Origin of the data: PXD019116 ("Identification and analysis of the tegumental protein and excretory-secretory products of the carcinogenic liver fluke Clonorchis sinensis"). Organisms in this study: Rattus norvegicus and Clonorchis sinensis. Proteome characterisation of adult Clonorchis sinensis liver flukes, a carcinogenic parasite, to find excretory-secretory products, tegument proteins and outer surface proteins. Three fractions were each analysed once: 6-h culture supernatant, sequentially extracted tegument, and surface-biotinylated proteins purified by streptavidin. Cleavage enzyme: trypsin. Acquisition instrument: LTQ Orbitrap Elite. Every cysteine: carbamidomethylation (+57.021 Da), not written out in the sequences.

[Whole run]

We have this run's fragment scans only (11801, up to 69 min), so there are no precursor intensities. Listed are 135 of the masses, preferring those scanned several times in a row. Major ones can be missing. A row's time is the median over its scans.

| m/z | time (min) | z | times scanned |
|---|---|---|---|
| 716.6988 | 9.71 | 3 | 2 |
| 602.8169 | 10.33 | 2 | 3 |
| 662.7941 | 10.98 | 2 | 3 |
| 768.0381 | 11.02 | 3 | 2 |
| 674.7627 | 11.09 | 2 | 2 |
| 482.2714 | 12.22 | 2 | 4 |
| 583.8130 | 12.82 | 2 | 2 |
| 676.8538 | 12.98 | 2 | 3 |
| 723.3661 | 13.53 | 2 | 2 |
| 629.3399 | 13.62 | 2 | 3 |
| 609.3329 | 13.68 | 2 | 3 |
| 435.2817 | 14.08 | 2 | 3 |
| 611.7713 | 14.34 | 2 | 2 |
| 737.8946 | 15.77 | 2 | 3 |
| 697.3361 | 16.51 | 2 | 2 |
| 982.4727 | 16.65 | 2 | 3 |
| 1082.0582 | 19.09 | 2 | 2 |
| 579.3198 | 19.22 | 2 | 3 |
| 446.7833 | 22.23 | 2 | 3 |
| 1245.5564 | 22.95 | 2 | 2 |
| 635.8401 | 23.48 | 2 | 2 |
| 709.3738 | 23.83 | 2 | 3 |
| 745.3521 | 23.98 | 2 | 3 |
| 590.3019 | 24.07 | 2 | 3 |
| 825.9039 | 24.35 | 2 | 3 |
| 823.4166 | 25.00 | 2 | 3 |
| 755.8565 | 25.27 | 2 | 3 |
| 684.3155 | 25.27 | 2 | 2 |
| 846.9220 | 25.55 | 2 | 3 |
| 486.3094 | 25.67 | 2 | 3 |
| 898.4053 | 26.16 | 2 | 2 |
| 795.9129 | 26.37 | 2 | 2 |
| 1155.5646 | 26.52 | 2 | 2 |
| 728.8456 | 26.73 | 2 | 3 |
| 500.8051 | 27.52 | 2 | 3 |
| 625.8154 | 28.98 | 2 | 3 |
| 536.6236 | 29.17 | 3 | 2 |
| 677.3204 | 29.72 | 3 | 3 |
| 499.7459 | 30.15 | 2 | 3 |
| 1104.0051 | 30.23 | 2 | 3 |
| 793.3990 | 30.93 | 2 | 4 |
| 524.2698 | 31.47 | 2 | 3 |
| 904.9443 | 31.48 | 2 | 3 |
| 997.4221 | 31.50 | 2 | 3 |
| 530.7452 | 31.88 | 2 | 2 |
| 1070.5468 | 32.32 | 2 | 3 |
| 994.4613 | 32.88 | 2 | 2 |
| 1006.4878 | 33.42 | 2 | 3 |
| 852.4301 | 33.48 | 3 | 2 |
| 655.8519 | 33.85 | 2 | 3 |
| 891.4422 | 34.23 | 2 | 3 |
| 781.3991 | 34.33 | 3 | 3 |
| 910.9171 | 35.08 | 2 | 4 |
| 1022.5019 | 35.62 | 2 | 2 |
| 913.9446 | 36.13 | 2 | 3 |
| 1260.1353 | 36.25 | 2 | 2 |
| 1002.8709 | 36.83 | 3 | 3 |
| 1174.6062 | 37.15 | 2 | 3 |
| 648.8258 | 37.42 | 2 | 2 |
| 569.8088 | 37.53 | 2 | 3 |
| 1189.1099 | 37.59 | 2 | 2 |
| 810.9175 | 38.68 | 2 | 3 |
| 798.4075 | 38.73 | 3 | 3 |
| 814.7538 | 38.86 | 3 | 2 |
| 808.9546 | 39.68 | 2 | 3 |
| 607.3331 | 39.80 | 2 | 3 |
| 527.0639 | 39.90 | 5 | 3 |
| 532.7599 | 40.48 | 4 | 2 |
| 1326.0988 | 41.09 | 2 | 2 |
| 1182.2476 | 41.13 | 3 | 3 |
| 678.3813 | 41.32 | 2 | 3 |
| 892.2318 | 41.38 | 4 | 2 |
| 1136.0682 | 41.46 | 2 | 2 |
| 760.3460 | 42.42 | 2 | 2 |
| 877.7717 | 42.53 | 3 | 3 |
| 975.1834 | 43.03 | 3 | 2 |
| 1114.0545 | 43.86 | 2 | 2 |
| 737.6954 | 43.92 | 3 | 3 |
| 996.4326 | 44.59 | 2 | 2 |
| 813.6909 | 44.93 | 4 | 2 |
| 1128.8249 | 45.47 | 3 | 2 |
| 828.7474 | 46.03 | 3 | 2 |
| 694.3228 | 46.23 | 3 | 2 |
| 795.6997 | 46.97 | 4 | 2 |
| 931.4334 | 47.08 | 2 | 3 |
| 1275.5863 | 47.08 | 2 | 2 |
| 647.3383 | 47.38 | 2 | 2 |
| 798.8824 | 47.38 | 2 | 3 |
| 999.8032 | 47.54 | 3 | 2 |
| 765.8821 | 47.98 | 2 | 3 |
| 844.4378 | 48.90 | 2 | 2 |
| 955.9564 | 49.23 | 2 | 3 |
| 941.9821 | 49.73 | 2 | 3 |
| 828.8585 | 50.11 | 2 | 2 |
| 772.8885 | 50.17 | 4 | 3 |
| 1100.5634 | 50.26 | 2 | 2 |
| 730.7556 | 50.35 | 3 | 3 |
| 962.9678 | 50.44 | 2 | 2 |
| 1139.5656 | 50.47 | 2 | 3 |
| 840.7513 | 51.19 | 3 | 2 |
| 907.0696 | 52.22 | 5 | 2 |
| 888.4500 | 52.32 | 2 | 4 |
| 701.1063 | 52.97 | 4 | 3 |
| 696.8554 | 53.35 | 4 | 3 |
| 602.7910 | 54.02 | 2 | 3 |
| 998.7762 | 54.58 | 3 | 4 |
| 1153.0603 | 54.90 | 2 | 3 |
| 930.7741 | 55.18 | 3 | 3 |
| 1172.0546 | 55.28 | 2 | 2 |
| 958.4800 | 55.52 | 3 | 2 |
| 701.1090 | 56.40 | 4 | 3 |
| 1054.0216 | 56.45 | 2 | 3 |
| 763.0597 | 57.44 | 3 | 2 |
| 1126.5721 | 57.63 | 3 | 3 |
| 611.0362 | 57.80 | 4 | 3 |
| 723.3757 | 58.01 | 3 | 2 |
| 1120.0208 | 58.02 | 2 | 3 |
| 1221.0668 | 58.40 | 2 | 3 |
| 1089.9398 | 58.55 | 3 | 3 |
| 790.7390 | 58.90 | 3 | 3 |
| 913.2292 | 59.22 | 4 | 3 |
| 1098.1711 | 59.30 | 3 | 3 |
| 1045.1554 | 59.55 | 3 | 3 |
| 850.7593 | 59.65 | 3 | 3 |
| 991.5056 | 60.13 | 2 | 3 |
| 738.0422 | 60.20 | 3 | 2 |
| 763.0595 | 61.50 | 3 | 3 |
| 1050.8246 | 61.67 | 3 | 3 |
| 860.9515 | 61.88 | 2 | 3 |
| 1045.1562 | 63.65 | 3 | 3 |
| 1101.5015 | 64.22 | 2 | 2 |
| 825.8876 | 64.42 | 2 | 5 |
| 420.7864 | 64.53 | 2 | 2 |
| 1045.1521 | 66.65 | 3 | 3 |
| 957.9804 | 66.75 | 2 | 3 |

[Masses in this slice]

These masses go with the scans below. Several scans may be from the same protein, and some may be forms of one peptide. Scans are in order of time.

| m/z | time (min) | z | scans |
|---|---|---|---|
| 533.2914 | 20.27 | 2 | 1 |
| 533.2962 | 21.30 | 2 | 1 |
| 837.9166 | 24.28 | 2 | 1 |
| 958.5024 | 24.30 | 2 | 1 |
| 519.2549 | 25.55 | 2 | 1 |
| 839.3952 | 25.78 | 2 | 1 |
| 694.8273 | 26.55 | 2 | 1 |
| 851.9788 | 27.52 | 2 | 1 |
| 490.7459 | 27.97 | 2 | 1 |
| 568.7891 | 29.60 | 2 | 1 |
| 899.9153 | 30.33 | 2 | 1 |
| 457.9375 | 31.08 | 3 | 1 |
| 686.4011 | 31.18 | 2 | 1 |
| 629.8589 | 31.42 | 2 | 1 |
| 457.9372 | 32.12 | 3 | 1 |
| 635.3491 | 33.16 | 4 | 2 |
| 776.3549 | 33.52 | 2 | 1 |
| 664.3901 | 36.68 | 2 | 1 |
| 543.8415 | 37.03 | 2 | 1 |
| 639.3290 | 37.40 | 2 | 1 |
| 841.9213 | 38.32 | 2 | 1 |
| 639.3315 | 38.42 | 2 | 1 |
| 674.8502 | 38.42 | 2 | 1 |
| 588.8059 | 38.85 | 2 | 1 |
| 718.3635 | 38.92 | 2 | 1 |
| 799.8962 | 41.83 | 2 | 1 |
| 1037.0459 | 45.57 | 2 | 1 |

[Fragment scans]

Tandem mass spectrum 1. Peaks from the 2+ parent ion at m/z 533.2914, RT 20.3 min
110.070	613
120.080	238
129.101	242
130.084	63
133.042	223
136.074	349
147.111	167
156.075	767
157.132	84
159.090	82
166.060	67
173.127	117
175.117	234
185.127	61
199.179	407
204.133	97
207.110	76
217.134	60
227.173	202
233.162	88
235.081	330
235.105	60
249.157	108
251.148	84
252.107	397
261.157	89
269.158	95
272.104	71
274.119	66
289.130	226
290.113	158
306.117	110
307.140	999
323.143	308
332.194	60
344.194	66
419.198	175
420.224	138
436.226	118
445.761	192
Proposed peptide: NHALFLTIH
Chance of being right: 0.99
Source protein: Dye-decolorizing peroxidase YfeX (CSKR_106515, A0A419PJB7)
Assigned peaks:
m/z 156.075: y1
m/z 269.158: y2
m/z 252.107: b2
m/z 323.143: b3
m/z 436.226: b4
m/z 251.148: y2-H2O
m/z 235.081: b2-NH3
m/z 306.117: b3-NH3
m/z 419.198: b4-NH3
m/z 332.194: int ALF
m/z 110.070: imm(H)
m/z 120.080: imm(F)

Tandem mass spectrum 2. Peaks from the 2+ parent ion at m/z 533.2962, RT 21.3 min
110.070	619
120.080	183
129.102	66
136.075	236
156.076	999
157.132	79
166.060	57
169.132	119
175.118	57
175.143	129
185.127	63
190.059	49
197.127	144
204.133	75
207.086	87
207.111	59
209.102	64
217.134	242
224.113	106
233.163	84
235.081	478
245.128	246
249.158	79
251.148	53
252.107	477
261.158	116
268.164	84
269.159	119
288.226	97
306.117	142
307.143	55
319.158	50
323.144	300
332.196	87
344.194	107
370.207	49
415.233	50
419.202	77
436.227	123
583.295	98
Same precursor as scan 1. Recurring here: scan 1's b2, b3, b4, y1 and y2.
Proposed peptide: NHALFLTIH
Chance of being right: 0.99
Source protein: Dye-decolorizing peroxidase YfeX (CSKR_106515, A0A419PJB7)
Assigned peaks:
m/z 156.076: y1
m/z 269.159: y2
m/z 370.207: y3
m/z 252.107: b2
m/z 323.144: b3
m/z 436.227: b4
m/z 583.295: b5
m/z 251.148: y2-H2O
m/z 235.081: b2-NH3
m/z 306.117: b3-NH3
m/z 419.202: b4-NH3
m/z 224.113: a2
m/z 157.132: int AL-CO
m/z 185.127: int AL
m/z 209.102: int HA
m/z 233.163: int LF-CO
m/z 261.158: int LF
m/z 332.196: int ALF
m/z 110.070: imm(H)
m/z 120.080: imm(F)

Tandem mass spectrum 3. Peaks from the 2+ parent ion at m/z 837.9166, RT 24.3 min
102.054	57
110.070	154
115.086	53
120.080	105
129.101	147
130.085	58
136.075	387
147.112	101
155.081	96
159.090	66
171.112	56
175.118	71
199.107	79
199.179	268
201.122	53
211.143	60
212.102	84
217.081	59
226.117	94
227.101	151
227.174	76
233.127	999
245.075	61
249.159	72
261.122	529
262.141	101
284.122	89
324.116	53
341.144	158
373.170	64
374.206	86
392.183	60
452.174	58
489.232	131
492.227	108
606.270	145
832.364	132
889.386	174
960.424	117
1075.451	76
Proposed peptide: LLPYLDAGPENTEDK
Chance of being right: 0.99
Source protein: Uncharacterized protein (CSKR_101911, A0A3R7G318)
Assigned peaks:
m/z 147.112: y1
m/z 262.141: y2
m/z 492.227: y4
m/z 606.270: y5
m/z 832.364: y7
m/z 889.386: y8
m/z 960.424: y9
m/z 1075.451: y10
m/z 227.174: b2
m/z 129.101: y1-H2O
m/z 130.085: y1-NH3
m/z 373.170: y3-H2O
m/z 199.179: a2
m/z 226.117: int AGP
m/z 284.122: int GPE
m/z 341.144: int PEN
m/z 374.206: int LPY
m/z 392.183: int YLD
m/z 489.232: int PYLD
m/z 102.054: imm(E)
m/z 136.075: imm(Y)

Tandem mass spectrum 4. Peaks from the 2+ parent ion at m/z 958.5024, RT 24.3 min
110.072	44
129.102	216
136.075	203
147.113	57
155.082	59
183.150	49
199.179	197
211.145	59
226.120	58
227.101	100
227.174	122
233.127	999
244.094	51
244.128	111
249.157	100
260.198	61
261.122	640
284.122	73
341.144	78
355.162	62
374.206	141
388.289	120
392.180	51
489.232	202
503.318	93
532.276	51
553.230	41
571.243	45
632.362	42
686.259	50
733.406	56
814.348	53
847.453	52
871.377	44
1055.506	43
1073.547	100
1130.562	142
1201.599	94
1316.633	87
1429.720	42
Relative to scan 3, the neutral mass is about 241.17 Da heavier. The peaks in common include scan 3's b2 and y1. Moved by the same mass: scan 3's y2 to 503.318 (y4 here), y4 to 733.406 (y6 here), y5 to 847.453 (y7 here), y7 to 1073.547 (y9 here), y8 to 1130.562 (y10 here).
Proposed peptide: LLPYLDAGPENTEDKLK
Chance of being right: 0.99
Source protein: Uncharacterized protein (CSKR_101911, A0A3R7G318)
Assigned peaks:
m/z 147.113: y1
m/z 260.198: y2
m/z 388.289: y3
m/z 503.318: y4
m/z 632.362: y5
m/z 733.406: y6
m/z 847.453: y7
m/z 1073.547: y9
m/z 1130.562: y10
m/z 1201.599: y11
m/z 1316.633: y12
m/z 1429.720: y13
m/z 227.174: b2
m/z 129.102: y1-H2O
m/z 199.179: a2
m/z 226.120: int AGP
m/z 244.094: int DAG
m/z 284.122: int GPE
m/z 341.144: int PEN
m/z 355.162: int AGPE
m/z 374.206: int LPY
m/z 392.180: int YLD
m/z 489.232: int PYLD
m/z 686.259: int PENTED
m/z 136.075: imm(Y)

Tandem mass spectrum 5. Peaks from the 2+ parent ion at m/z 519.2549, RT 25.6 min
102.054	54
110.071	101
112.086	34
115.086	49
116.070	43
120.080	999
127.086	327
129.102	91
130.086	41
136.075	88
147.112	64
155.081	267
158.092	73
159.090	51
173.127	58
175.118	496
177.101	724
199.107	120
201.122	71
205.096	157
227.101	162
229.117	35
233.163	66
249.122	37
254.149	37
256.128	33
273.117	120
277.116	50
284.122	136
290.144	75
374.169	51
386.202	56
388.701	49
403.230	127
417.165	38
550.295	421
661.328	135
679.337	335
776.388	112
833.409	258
Proposed peptide: GFGPEFLDR
Chance of being right: 0.99
Source protein: Dye-decolorizing peroxidase YfeX (CSKR_106515, A0A419PJB7)
Assigned peaks:
m/z 175.118: y1
m/z 290.144: y2
m/z 403.230: y3
m/z 550.295: y4
m/z 679.337: y5
m/z 776.388: y6
m/z 388.701: y6²⁺
m/z 833.409: y7
m/z 205.096: b2
m/z 158.092: y1-NH3
m/z 273.117: y2-NH3
m/z 386.202: y3-NH3
m/z 661.328: y5-H2O
m/z 177.101: a2
m/z 127.086: int GP-CO
m/z 155.081: int GP
m/z 199.107: int PE-CO
m/z 201.122: int LD-CO
m/z 227.101: int PE
m/z 229.117: int LD
m/z 249.122: int EF-CO
m/z 277.116: int EF
m/z 284.122: int GPE
m/z 374.169: int PEF
m/z 102.054: imm(E)
m/z 112.086: imm(R-NH3)
m/z 120.080: imm(F)

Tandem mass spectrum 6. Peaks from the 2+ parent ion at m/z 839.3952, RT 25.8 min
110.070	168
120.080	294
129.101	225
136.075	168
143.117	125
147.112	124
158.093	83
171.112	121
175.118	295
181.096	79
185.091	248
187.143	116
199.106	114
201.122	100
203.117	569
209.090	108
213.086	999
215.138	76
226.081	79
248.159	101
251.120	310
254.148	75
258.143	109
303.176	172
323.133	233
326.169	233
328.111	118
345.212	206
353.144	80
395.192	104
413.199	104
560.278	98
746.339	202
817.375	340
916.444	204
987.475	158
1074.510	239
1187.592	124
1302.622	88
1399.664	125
Proposed peptide: FMPDLSAVAGEQEQR
Chance of being right: 0.99
Source protein: von Willebrand factor A domain-containing protein 5A (CLF_106607, G7YFE1)
Assigned peaks:
m/z 175.118: y1
m/z 303.176: y2
m/z 560.278: y4
m/z 746.339: y6
m/z 817.375: y7
m/z 916.444: y8
m/z 987.475: y9
m/z 1074.510: y10
m/z 1187.592: y11
m/z 1302.622: y12
m/z 1399.664: y13
m/z 158.093: y1-NH3
m/z 251.120: a2
m/z 258.143: int SAV
m/z 326.169: int PDL
m/z 413.199: int PDLS
m/z 120.080: imm(F)

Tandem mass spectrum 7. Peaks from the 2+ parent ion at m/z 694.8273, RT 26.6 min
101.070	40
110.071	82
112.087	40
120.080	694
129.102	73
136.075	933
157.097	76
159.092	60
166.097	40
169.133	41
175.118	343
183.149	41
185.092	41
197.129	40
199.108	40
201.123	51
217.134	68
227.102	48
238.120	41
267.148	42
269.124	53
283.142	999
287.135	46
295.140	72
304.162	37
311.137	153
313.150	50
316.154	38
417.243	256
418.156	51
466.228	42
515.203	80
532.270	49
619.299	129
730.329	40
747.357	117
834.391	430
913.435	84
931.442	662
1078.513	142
Proposed peptide: YFFPSQSDLER
Chance of being right: 0.99
Source protein: Dye-decolorizing peroxidase YfeX (CSKR_106515, A0A419PJB7)
Assigned peaks:
m/z 175.118: y1
m/z 304.162: y2
m/z 417.243: y3
m/z 532.270: y4
m/z 619.299: y5
m/z 747.357: y6
m/z 834.391: y7
m/z 931.442: y8
m/z 466.228: y8²⁺
m/z 1078.513: y9
m/z 311.137: b2
m/z 287.135: y2-NH3
m/z 730.329: y6-NH3
m/z 913.435: y8-H2O
m/z 283.142: a2
m/z 157.097: int PS-CO
m/z 185.092: int PS
m/z 267.148: int FF-CO
m/z 295.140: int FF
m/z 313.150: int PSQ
m/z 418.156: int SQSD
m/z 515.203: int PSQSD
m/z 101.070: imm(Q)
m/z 112.087: imm(R-NH3)
m/z 120.080: imm(F)
m/z 136.075: imm(Y)

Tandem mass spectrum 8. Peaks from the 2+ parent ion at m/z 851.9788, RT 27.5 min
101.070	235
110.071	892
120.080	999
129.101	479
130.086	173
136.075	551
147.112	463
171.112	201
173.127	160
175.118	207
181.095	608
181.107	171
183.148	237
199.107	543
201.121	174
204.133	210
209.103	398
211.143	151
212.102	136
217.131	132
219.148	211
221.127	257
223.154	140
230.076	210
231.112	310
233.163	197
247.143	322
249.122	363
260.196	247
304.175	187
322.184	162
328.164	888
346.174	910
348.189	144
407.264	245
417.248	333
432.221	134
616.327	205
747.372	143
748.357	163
Proposed peptide: HALLGGPNITIPISDGK
Chance of being right: 0.90
Source protein: UPF0047 protein C4A8.02c (CSKR_203616, A0A8T1MCE3)
Assigned peaks:
m/z 147.112: y1
m/z 204.133: y2
m/z 616.327: y6
m/z 209.103: b2
m/z 322.184: b3
m/z 129.101: y1-H2O
m/z 130.086: y1-NH3
m/z 304.175: b3-H2O
m/z 181.107: a2
m/z 212.102: int GGP
m/z 110.071: imm(H)

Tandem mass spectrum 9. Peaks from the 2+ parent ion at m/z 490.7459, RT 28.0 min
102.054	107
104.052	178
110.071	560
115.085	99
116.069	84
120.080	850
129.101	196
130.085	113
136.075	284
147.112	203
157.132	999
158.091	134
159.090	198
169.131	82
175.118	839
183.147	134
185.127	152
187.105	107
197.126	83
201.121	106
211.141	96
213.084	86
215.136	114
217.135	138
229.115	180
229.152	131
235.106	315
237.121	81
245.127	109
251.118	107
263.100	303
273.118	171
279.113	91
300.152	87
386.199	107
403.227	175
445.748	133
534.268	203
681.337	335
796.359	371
Proposed peptide: ALDFMLDR
Chance of being right: 0.99
Source protein: Dye-decolorizing peroxidase YfeX (CSKR_106515, A0A419PJB7)
Assigned peaks:
m/z 175.118: y1
m/z 403.227: y3
m/z 534.268: y4
m/z 681.337: y5
m/z 796.359: y6
m/z 185.127: b2
m/z 300.152: b3
m/z 158.091: y1-NH3
m/z 273.118: y2-NH3
m/z 386.199: y3-NH3
m/z 157.132: a2
m/z 201.121: int LD-CO
m/z 229.115: int LD
m/z 235.106: int DF-CO
m/z 251.118: int FM-CO
m/z 263.100: int DF
m/z 279.113: int FM
m/z 104.052: imm(M)
m/z 120.080: imm(F)

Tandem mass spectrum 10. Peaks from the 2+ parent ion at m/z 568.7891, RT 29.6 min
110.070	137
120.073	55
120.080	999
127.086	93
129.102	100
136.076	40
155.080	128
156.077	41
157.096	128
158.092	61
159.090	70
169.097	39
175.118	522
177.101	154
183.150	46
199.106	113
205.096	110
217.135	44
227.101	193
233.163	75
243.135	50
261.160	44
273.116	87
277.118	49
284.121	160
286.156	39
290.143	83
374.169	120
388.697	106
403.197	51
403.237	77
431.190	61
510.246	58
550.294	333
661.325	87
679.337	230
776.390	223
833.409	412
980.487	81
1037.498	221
Against scan 5, this peptide measures about 99.07 Da heavier. Shared peaks include scan 5's y1, y2, y4, y5, y6, y6²⁺ and y7.
Proposed peptide: VGFGPEFLDR
Chance of being right: 0.99
Source protein: Dye-decolorizing peroxidase YfeX (CSKR_106515, A0A419PJB7)
Assigned peaks:
m/z 175.118: y1
m/z 290.143: y2
m/z 550.294: y4
m/z 679.337: y5
m/z 776.390: y6
m/z 388.697: y6²⁺
m/z 833.409: y7
m/z 1037.498: y9
m/z 157.096: b2
m/z 158.092: y1-NH3
m/z 273.116: y2-NH3
m/z 661.325: y5-H2O
m/z 510.246: y9-H2O²⁺
m/z 286.156: b3-H2O
m/z 129.102: a2
m/z 127.086: int GP-CO
m/z 155.080: int GP
m/z 177.101: int GF-CO
m/z 199.106: int PE-CO
m/z 205.096: int GF
m/z 227.101: int PE
m/z 233.163: int FL-CO
m/z 261.160: int FL
m/z 277.118: int EF
m/z 284.121: int GPE
m/z 374.169: int PEF
m/z 431.190: int FGPE
m/z 120.080: imm(F)

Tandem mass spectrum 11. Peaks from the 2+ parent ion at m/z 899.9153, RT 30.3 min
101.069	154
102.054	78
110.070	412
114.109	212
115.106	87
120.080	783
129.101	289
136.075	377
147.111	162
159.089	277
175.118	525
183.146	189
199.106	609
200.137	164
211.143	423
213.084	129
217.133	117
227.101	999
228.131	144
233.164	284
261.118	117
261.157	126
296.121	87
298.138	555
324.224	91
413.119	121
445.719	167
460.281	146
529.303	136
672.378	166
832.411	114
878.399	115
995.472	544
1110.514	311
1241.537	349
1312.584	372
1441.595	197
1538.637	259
Proposed peptide: LFPEAMDYNEETLAR
Chance of being right: 0.99
Source protein: von Willebrand factor A domain-containing protein 5A (CLF_106607, G7YFE1)
Assigned peaks:
m/z 175.118: y1
m/z 460.281: y4
m/z 832.411: y7
m/z 995.472: y8
m/z 1110.514: y9
m/z 1241.537: y10
m/z 1312.584: y11
m/z 1441.595: y12
m/z 261.157: b2
m/z 233.164: a2
m/z 298.138: int PEA
m/z 102.054: imm(E)
m/z 120.080: imm(F)
m/z 136.075: imm(Y)

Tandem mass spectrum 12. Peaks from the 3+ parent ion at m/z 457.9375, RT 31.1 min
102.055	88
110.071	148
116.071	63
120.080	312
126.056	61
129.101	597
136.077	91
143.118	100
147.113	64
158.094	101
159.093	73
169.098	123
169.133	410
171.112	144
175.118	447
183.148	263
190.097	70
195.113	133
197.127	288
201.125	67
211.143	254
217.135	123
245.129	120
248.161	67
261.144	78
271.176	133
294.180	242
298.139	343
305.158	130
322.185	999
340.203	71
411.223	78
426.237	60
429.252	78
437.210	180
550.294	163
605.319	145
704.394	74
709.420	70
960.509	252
Proposed peptide: LGLKPAEIIDFR
Chance of being right: 0.99
Source protein: Tegument antigen (CSKR_107059, A0A8T1MHH7)
Assigned peaks:
m/z 175.118: y1
m/z 322.185: y2
m/z 437.210: y3
m/z 550.294: y4
m/z 960.509: y8
m/z 171.112: b2
m/z 709.420: b7
m/z 158.094: y1-NH3
m/z 305.158: y2-NH3
m/z 143.118: a2
m/z 298.139: int PAE
m/z 411.223: int PAEI
m/z 102.055: imm(E)
m/z 120.080: imm(F)

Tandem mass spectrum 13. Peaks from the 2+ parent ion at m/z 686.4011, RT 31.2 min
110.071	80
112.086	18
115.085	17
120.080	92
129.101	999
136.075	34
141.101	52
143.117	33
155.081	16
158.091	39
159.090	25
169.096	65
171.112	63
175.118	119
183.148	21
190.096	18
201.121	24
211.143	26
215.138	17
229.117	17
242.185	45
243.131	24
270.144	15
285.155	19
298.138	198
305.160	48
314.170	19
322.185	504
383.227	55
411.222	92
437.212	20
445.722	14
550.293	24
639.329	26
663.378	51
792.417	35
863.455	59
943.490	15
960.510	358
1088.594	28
The same neutral mass as scan 12, in a different charge state and at about the same time. Shared peaks include that scan's b2, y1, y2, y3, y4 and y8.
Proposed peptide: LGLKPAEIIDFR
Chance of being right: 0.99
Source protein: Tegument antigen (CSKR_107059, A0A8T1MHH7)
Assigned peaks:
m/z 175.118: y1
m/z 322.185: y2
m/z 437.212: y3
m/z 550.293: y4
m/z 663.378: y5
m/z 792.417: y6
m/z 863.455: y7
m/z 960.510: y8
m/z 1088.594: y9
m/z 171.112: b2
m/z 158.091: y1-NH3
m/z 305.160: y2-NH3
m/z 943.490: y8-NH3
m/z 143.117: a2
m/z 141.101: int PA-CO
m/z 169.096: int PA
m/z 201.121: int ID-CO
m/z 215.138: int EI-CO
m/z 229.117: int ID
m/z 242.185: int LK
m/z 243.131: int EI
m/z 298.138: int PAE
m/z 314.170: int AEI
m/z 411.222: int PAEI
m/z 639.329: int PAEIID
m/z 112.086: imm(R-NH3)
m/z 120.080: imm(F)

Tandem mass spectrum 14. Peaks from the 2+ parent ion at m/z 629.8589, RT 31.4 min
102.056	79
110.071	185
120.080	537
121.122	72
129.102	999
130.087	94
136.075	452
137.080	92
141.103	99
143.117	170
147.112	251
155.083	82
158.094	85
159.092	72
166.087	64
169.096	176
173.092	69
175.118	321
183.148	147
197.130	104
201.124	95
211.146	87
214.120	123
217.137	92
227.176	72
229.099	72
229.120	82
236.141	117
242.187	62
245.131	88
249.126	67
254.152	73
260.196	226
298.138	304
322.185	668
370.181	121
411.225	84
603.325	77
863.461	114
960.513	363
Compared with scan 13, this peptide measures about 113.08 Da lighter. Shared peaks include that scan's y1, y2, y7 and y8.
Proposed peptide: GLKPAEIIDFR
Chance of being right: 0.75
Also possible: other 0.25
Source protein: Tegument antigen (CSKR_107059, A0A8T1MHH7), if the peptide is right
Assigned peaks:
m/z 175.118: y1
m/z 322.185: y2
m/z 863.461: y7
m/z 960.513: y8
m/z 158.094: y1-NH3
m/z 143.117: a2
m/z 298.138: int PAE
m/z 411.225: int PAEI
m/z 102.056: imm(E)
m/z 120.080: imm(F)

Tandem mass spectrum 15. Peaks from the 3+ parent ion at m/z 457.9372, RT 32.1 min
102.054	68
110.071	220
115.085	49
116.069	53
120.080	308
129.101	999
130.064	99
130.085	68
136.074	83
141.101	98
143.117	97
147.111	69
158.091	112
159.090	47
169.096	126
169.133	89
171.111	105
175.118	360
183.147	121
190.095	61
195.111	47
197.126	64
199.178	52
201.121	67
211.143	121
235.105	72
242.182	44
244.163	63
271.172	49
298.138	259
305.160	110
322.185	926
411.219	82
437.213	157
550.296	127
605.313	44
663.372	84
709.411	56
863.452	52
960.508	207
Same precursor as scan 12. Recurring here: scan 12's b2, b7, y1, y2, y3, y4 and y8.
Proposed peptide: LGLKPAEIIDFR
Chance of being right: 0.99
Source protein: Tegument antigen (CSKR_107059, A0A8T1MHH7)
Assigned peaks:
m/z 175.118: y1
m/z 322.185: y2
m/z 437.213: y3
m/z 550.296: y4
m/z 663.372: y5
m/z 863.452: y7
m/z 960.508: y8
m/z 171.111: b2
m/z 709.411: b7
m/z 158.091: y1-NH3
m/z 305.160: y2-NH3
m/z 143.117: a2
m/z 141.101: int PA-CO
m/z 169.096: int PA
m/z 242.182: int LK
m/z 298.138: int PAE
m/z 411.219: int PAEI
m/z 102.054: imm(E)
m/z 120.080: imm(F)

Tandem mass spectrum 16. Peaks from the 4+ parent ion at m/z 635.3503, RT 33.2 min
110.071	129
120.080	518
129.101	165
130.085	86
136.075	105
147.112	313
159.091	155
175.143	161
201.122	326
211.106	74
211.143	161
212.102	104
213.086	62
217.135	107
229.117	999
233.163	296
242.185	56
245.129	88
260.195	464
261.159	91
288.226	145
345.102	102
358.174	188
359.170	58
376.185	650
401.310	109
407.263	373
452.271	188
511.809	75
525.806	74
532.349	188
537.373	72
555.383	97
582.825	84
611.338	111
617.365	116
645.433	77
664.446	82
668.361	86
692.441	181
Proposed peptide: unknown

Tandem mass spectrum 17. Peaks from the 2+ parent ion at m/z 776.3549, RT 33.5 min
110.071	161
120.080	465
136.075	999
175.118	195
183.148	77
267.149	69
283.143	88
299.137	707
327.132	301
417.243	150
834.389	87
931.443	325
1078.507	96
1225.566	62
Against scan 7, the neutral mass is about 163.06 Da heavier. Recurring here: scan 7's y1, y3, y7, y8 and y9.
Proposed peptide: YYFFPSQSDLER
Chance of being right: 0.99
Source protein: Dye-decolorizing peroxidase YfeX (CSKR_106515, A0A419PJB7)
Assigned peaks:
m/z 175.118: y1
m/z 417.243: y3
m/z 834.389: y7
m/z 931.443: y8
m/z 1078.507: y9
m/z 1225.566: y10
m/z 327.132: b2
m/z 299.137: a2
m/z 120.080: imm(F)
m/z 136.075: imm(Y)

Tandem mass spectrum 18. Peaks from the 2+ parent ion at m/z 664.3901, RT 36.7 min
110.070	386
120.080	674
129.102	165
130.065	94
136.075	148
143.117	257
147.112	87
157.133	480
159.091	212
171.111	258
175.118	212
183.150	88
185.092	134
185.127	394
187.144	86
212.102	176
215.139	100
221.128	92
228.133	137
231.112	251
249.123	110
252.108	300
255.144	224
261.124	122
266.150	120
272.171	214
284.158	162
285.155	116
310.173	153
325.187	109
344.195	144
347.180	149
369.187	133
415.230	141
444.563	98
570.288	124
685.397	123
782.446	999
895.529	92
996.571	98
Proposed peptide: AIFTLPSVINPR
Chance of being right: 0.99
Source protein: von Willebrand factor A domain-containing protein 5A (CLF_106607, G7YFE1)
Assigned peaks:
m/z 175.118: y1
m/z 272.171: y2
m/z 685.397: y6
m/z 782.446: y7
m/z 895.529: y8
m/z 996.571: y9
m/z 185.127: b2
m/z 255.144: y2-NH3
m/z 369.187: y3-NH3
m/z 415.230: b4-H2O
m/z 157.133: a2
m/z 185.092: int PS
m/z 187.144: int TL-CO
m/z 212.102: int NP
m/z 215.139: int TL
m/z 221.128: int FT-CO
m/z 228.133: int IN
m/z 231.112: int FT-H2O
m/z 249.123: int FT
m/z 266.150: int PSV-H2O
m/z 284.158: int PSV
m/z 325.187: int INP
m/z 120.080: imm(F)

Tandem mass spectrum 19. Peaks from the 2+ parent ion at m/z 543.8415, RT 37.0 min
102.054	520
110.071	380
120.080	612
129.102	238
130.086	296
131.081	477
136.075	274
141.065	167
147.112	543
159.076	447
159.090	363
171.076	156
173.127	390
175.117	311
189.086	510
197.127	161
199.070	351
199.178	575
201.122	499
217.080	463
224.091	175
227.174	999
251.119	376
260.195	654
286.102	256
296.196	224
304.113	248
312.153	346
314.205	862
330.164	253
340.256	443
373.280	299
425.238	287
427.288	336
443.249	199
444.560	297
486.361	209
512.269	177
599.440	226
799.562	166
Proposed peptide: ASESLLLLLK
Chance of being right: 0.99
Source protein: von Willebrand factor A domain-containing protein 5A (CLF_106607, G7YFE1)
Assigned peaks:
m/z 147.112: y1
m/z 260.195: y2
m/z 373.280: y3
m/z 486.361: y4
m/z 599.440: y5
m/z 799.562: y7
m/z 159.076: b2
m/z 129.102: y1-H2O
m/z 130.086: y1-NH3
m/z 141.065: b2-H2O
m/z 131.081: a2
m/z 286.102: int SES-H2O
m/z 296.196: int SLL-H2O
m/z 304.113: int SES
m/z 312.153: int ESL-H2O
m/z 314.205: int SLL
m/z 330.164: int ESL
m/z 340.256: int LLL
m/z 427.288: int SLLL
m/z 443.249: int ESLL
m/z 102.054: imm(E)

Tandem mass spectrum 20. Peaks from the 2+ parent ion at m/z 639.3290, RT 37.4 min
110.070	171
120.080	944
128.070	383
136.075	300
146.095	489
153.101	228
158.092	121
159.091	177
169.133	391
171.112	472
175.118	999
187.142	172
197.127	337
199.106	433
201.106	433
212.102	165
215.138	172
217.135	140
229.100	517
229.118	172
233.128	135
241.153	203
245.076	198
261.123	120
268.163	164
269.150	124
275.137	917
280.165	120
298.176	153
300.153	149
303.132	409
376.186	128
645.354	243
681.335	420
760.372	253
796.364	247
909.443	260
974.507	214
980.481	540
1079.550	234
Relative to scan 9, this peptide measures about 297.17 Da heavier. Recurring here: scan 9's y1, y5 and y6.
Proposed peptide: TPVALDFMLDR
Chance of being right: 0.99
Source protein: Dye-decolorizing peroxidase YfeX (CSKR_106515, A0A419PJB7)
Assigned peaks:
m/z 175.118: y1
m/z 681.335: y5
m/z 796.364: y6
m/z 909.443: y7
m/z 980.481: y8
m/z 1079.550: y9
m/z 199.106: b2
m/z 298.176: b3
m/z 158.092: y1-NH3
m/z 280.165: b3-H2O
m/z 171.112: a2
m/z 268.163: int PVA
m/z 300.153: int ALD
m/z 376.186: int LDF
m/z 120.080: imm(F)

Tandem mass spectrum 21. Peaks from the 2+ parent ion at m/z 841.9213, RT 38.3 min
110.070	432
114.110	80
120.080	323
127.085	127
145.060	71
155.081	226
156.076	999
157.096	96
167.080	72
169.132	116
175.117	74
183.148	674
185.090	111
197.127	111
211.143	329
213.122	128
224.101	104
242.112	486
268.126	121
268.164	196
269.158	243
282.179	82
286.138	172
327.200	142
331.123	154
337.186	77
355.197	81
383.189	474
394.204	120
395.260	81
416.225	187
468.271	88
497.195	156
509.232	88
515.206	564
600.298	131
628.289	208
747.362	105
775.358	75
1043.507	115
Proposed peptide: SGPLGDLPSTGGDIFIH
Chance of being right: 0.90
Source protein: Dye-decolorizing peroxidase YfeX (CSKR_106515, A0A419PJB7)
Assigned peaks:
m/z 156.076: y1
m/z 269.158: y2
m/z 416.225: y3
m/z 1043.507: y10
m/z 145.060: b2
m/z 242.112: b3
m/z 355.197: b4
m/z 224.101: b3-H2O
m/z 337.186: b4-H2O
m/z 394.204: b5-H2O
m/z 509.232: b6-H2O
m/z 327.200: a4
m/z 127.085: int GP-CO
m/z 155.081: int GP
m/z 157.096: int PS-CO
m/z 167.080: int PS-H2O
m/z 183.148: int PL-CO
m/z 185.090: int PS
m/z 211.143: int PL
m/z 268.164: int GPL
m/z 286.138: int LGD
m/z 331.123: int TGGD
m/z 383.189: int PLGD
m/z 515.206: int PSTGGD
m/z 110.070: imm(H)
m/z 120.080: imm(F)

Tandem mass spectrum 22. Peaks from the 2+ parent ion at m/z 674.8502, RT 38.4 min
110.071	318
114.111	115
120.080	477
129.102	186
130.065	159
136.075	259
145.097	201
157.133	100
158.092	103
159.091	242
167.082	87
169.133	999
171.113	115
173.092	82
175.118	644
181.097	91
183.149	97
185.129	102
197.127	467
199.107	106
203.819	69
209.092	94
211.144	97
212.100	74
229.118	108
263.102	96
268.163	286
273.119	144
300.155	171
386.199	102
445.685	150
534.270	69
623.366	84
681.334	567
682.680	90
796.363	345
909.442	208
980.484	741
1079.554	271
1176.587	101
Compared with scan 20, this peptide measures about 71.04 Da heavier. Shared peaks include scan 20's y1, y5, y6, y7, y8 and y9.
Proposed peptide: ATPVALDFMLDR
Chance of being right: 0.99
Source protein: Dye-decolorizing peroxidase YfeX (CSKR_106515, A0A419PJB7)
Assigned peaks:
m/z 175.118: y1
m/z 534.270: y4
m/z 681.334: y5
m/z 796.363: y6
m/z 909.442: y7
m/z 980.484: y8
m/z 1079.554: y9
m/z 1176.587: y10
m/z 173.092: b2
m/z 158.092: y1-NH3
m/z 273.119: y2-NH3
m/z 386.199: y3-NH3
m/z 145.097: a2
m/z 157.133: int AL-CO
m/z 169.133: int PV-CO
m/z 171.113: int VA
m/z 181.097: int TP-H2O
m/z 185.129: int AL
m/z 197.127: int PV
m/z 199.107: int TP
m/z 229.118: int LD
m/z 263.102: int DF
m/z 268.163: int PVA
m/z 300.155: int ALD
m/z 120.080: imm(F)

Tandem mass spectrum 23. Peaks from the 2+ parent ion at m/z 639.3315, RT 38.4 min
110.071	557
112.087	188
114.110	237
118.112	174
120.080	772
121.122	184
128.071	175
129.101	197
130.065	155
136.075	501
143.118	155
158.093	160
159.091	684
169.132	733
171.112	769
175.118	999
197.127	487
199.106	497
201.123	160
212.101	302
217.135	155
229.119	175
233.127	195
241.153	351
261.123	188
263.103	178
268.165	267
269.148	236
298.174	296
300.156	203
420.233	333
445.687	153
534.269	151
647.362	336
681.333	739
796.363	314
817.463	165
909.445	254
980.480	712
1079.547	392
The same precursor as scan 20. The peaks in common include scan 20's b2, b3, y1, y5, y6, y7, y8 and y9.
Proposed peptide: TPVALDFMLDR
Chance of being right: 0.99
Source protein: Dye-decolorizing peroxidase YfeX (CSKR_106515, A0A419PJB7)
Assigned peaks:
m/z 175.118: y1
m/z 534.269: y4
m/z 681.333: y5
m/z 796.363: y6
m/z 909.445: y7
m/z 980.480: y8
m/z 1079.547: y9
m/z 199.106: b2
m/z 298.174: b3
m/z 158.093: y1-NH3
m/z 171.112: a2
m/z 169.132: int PV-CO
m/z 197.127: int PV
m/z 263.103: int DF
m/z 268.165: int PVA
m/z 112.087: imm(R-NH3)
m/z 120.080: imm(F)

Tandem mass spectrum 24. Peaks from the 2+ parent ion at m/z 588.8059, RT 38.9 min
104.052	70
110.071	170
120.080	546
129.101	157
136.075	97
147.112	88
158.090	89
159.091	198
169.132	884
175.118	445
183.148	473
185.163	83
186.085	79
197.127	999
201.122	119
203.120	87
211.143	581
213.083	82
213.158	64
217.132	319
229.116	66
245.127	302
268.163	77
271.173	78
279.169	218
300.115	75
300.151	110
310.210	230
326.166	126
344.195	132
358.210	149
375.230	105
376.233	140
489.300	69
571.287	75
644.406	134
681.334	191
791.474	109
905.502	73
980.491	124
Against scan 20, this peptide measures about 101.05 Da lighter. Recurring here: scan 20's y1 and y5. Moved by the same mass: scan 20's b3 to 197.127 (b2 here).
Proposed peptide: PVALDFMLDR
Chance of being right: 0.60
Also possible: other 0.40
Source protein: Dye-decolorizing peroxidase YfeX (CSKR_106515, A0A419PJB7), if the peptide is right
Assigned peaks:
m/z 175.118: y1
m/z 681.334: y5
m/z 197.127: b2
m/z 268.163: b3
m/z 158.090: y1-NH3
m/z 169.132: a2
m/z 201.122: int LD-CO
m/z 229.116: int LD
m/z 300.151: int ALD
m/z 104.052: imm(M)
m/z 120.080: imm(F)

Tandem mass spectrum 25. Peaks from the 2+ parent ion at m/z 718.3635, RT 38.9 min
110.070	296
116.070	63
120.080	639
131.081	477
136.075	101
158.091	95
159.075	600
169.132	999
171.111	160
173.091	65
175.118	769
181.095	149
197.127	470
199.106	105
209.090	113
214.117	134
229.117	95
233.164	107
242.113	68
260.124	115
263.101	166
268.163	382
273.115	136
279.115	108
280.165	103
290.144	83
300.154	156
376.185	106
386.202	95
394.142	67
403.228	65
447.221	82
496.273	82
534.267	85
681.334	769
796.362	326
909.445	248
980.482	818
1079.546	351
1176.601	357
Against scan 22, the neutral mass is about 87.03 Da heavier. Recurring here: that scan's y1, y4, y5, y6, y7, y8, y9 and y10. Moved by the same mass: scan 22's b2 to 260.124 (b3 here).
Proposed peptide: SATPVALDFMLDR
Chance of being right: 0.99
Source protein: Dye-decolorizing peroxidase YfeX (CSKR_106515, A0A419PJB7)
Assigned peaks:
m/z 175.118: y1
m/z 290.144: y2
m/z 403.228: y3
m/z 534.267: y4
m/z 681.334: y5
m/z 796.362: y6
m/z 909.445: y7
m/z 980.482: y8
m/z 1079.546: y9
m/z 1176.601: y10
m/z 159.075: b2
m/z 260.124: b3
m/z 158.091: y1-NH3
m/z 273.115: y2-NH3
m/z 386.202: y3-NH3
m/z 242.113: b3-H2O
m/z 131.081: a2
m/z 169.132: int PV-CO
m/z 171.111: int VA
m/z 173.091: int AT
m/z 181.095: int TP-H2O
m/z 197.127: int PV
m/z 199.106: int TP
m/z 229.117: int LD
m/z 263.101: int DF
m/z 268.163: int PVA
m/z 279.115: int FM
m/z 300.154: int ALD
m/z 376.185: int LDF
m/z 394.142: int DFM
m/z 447.221: int ALDF
m/z 496.273: int PVALD
m/z 120.080: imm(F)

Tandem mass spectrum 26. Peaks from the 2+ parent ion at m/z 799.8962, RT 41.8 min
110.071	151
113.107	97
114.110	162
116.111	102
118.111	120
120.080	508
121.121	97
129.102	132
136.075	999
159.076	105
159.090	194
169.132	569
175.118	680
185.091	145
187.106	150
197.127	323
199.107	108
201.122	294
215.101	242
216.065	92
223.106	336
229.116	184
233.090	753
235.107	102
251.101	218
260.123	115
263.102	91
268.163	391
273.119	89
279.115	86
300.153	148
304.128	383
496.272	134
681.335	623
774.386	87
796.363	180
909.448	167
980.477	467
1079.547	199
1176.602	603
Compared with scan 25, the neutral mass is about 163.07 Da heavier. The peaks in common include that scan's y1, y5, y6, y7, y8, y9 and y10.
Proposed peptide: YSATPVALDFMLDR
Chance of being right: 0.99
Source protein: Dye-decolorizing peroxidase YfeX (CSKR_106515, A0A419PJB7)
Assigned peaks:
m/z 175.118: y1
m/z 681.335: y5
m/z 796.363: y6
m/z 909.448: y7
m/z 980.477: y8
m/z 1079.547: y9
m/z 1176.602: y10
m/z 251.101: b2
m/z 273.119: y2-NH3
m/z 233.090: b2-H2O
m/z 304.128: b3-H2O
m/z 223.106: a2
m/z 159.076: int SA
m/z 169.132: int PV-CO
m/z 197.127: int PV
m/z 199.107: int TP
m/z 201.122: int LD-CO
m/z 229.116: int LD
m/z 235.107: int DF-CO
m/z 260.123: int SAT
m/z 263.102: int DF
m/z 268.163: int PVA
m/z 279.115: int FM
m/z 300.153: int ALD
m/z 496.272: int PVALD
m/z 120.080: imm(F)
m/z 136.075: imm(Y)

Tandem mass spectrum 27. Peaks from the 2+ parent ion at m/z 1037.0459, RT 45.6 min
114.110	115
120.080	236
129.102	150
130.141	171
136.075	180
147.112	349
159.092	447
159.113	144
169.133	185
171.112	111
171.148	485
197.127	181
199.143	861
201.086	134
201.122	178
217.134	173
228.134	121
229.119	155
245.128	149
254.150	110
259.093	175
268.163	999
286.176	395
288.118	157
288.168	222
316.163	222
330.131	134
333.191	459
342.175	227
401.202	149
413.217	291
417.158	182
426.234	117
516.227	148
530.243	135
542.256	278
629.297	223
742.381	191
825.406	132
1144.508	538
Proposed peptide: VVSVPPFAESITEGDIVWK
Chance of being right: 0.60
Also possible: other 0.40
Source protein: Dihydrolipoyllysine-residue succinyltransferase component of 2-oxoglutarate dehydrogenase complex, mitochondrial (CSKR_100793, A0A3R7G5K9), if the peptide is right
Assigned peaks:
m/z 147.112: y1
m/z 333.191: y2
m/z 199.143: b2
m/z 286.176: b3
m/z 129.102: y1-H2O
m/z 316.163: y2-NH3
m/z 268.163: b3-H2O
m/z 171.148: a2
m/z 169.133: int VP-CO
m/z 197.127: int VP
m/z 201.086: int AE
m/z 201.122: int SI
m/z 217.134: int PF-CO
m/z 229.119: int DI
m/z 245.128: int PF
m/z 288.118: int AES
m/z 401.202: int AESI
m/z 413.217: int PPFA
m/z 629.297: int PPFAES
m/z 120.080: imm(F)
m/z 159.092: imm(W)

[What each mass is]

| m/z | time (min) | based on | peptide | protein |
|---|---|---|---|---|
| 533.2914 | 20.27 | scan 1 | NHALFLTIH | Dye-decolorizing peroxidase YfeX (A0A419PJB7) |
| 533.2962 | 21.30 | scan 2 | NHALFLTIH | Dye-decolorizing peroxidase YfeX (A0A419PJB7) |
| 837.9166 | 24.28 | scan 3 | LLPYLDAGPENTEDK | Uncharacterized protein (A0A3R7G318) |
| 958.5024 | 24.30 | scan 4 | LLPYLDAGPENTEDKLK | Uncharacterized protein (A0A3R7G318) |
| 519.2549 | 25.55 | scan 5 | GFGPEFLDR | Dye-decolorizing peroxidase YfeX (A0A419PJB7) |
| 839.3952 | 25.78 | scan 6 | FMPDLSAVAGEQEQR | von Willebrand factor A domain-containing protein 5A (G7YFE1) |
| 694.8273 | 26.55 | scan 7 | YFFPSQSDLER | Dye-decolorizing peroxidase YfeX (A0A419PJB7) |
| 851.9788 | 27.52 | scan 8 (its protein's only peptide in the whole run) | HALLGGPNITIPISDGK | UPF0047 protein C4A8.02c (A0A8T1MCE3) (rests on one peptide) |
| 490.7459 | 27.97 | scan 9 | ALDFMLDR | Dye-decolorizing peroxidase YfeX (A0A419PJB7) |
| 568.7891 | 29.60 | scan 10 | VGFGPEFLDR | Dye-decolorizing peroxidase YfeX (A0A419PJB7) |
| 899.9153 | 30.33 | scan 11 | LFPEAMDYNEETLAR | von Willebrand factor A domain-containing protein 5A (G7YFE1) |
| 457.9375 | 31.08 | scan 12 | LGLKPAEIIDFR | Tegument antigen (A0A8T1MHH7) |
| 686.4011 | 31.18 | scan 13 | LGLKPAEIIDFR | Tegument antigen (A0A8T1MHH7) |
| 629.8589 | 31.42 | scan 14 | GLKPAEIIDFR (uncertain) | Tegument antigen (A0A8T1MHH7), if the peptide is right |
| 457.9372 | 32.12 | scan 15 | LGLKPAEIIDFR | Tegument antigen (A0A8T1MHH7) |
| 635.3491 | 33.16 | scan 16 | unlabelled | - |
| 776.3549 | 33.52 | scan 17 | YYFFPSQSDLER | Dye-decolorizing peroxidase YfeX (A0A419PJB7) |
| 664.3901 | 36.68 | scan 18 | AIFTLPSVINPR | von Willebrand factor A domain-containing protein 5A (G7YFE1) |
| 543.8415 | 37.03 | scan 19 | ASESLLLLLK | von Willebrand factor A domain-containing protein 5A (G7YFE1) |
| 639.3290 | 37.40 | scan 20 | TPVALDFMLDR | Dye-decolorizing peroxidase YfeX (A0A419PJB7) |
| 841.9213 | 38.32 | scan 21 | SGPLGDLPSTGGDIFIH | Dye-decolorizing peroxidase YfeX (A0A419PJB7) |
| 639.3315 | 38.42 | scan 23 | TPVALDFMLDR | Dye-decolorizing peroxidase YfeX (A0A419PJB7) |
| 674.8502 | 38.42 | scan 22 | ATPVALDFMLDR | Dye-decolorizing peroxidase YfeX (A0A419PJB7) |
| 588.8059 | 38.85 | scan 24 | PVALDFMLDR (uncertain) | Dye-decolorizing peroxidase YfeX (A0A419PJB7), if the peptide is right |
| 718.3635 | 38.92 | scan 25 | SATPVALDFMLDR | Dye-decolorizing peroxidase YfeX (A0A419PJB7) |
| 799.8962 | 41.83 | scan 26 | YSATPVALDFMLDR | Dye-decolorizing peroxidase YfeX (A0A419PJB7) |
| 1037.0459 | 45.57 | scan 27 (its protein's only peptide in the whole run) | VVSVPPFAESITEGDIVWK (uncertain) | Dihydrolipoyllysine-residue succinyltransferase component of 2-oxoglutarate dehydrogenase complex, mitochondrial (A0A3R7G5K9), if the peptide is right (rests on one peptide) |

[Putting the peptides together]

- Scans 1, 2, 5, 7, 9, 10, 17, 20, 21, 22, 23, 25 and 26: 11 peptides of Dye-decolorizing peroxidase YfeX (CSKR_106515, A0A419PJB7). These scans cover residues 197-205, 245-254, 273-289, 442-455 and 479-490 of its 504 residues. Scan 24 may belong here too.
- Scans 3 and 4: 2 peptides of Uncharacterized protein (CSKR_101911, A0A3R7G318). These scans cover residues 8-24 of its 459 residues.
- Scans 6, 11, 18 and 19: 4 peptides of von Willebrand factor A domain-containing protein 5A (CLF_106607, G7YFE1). These scans cover residues 93-104, 215-229, 250-259 and 279-293 of its 1226 residues.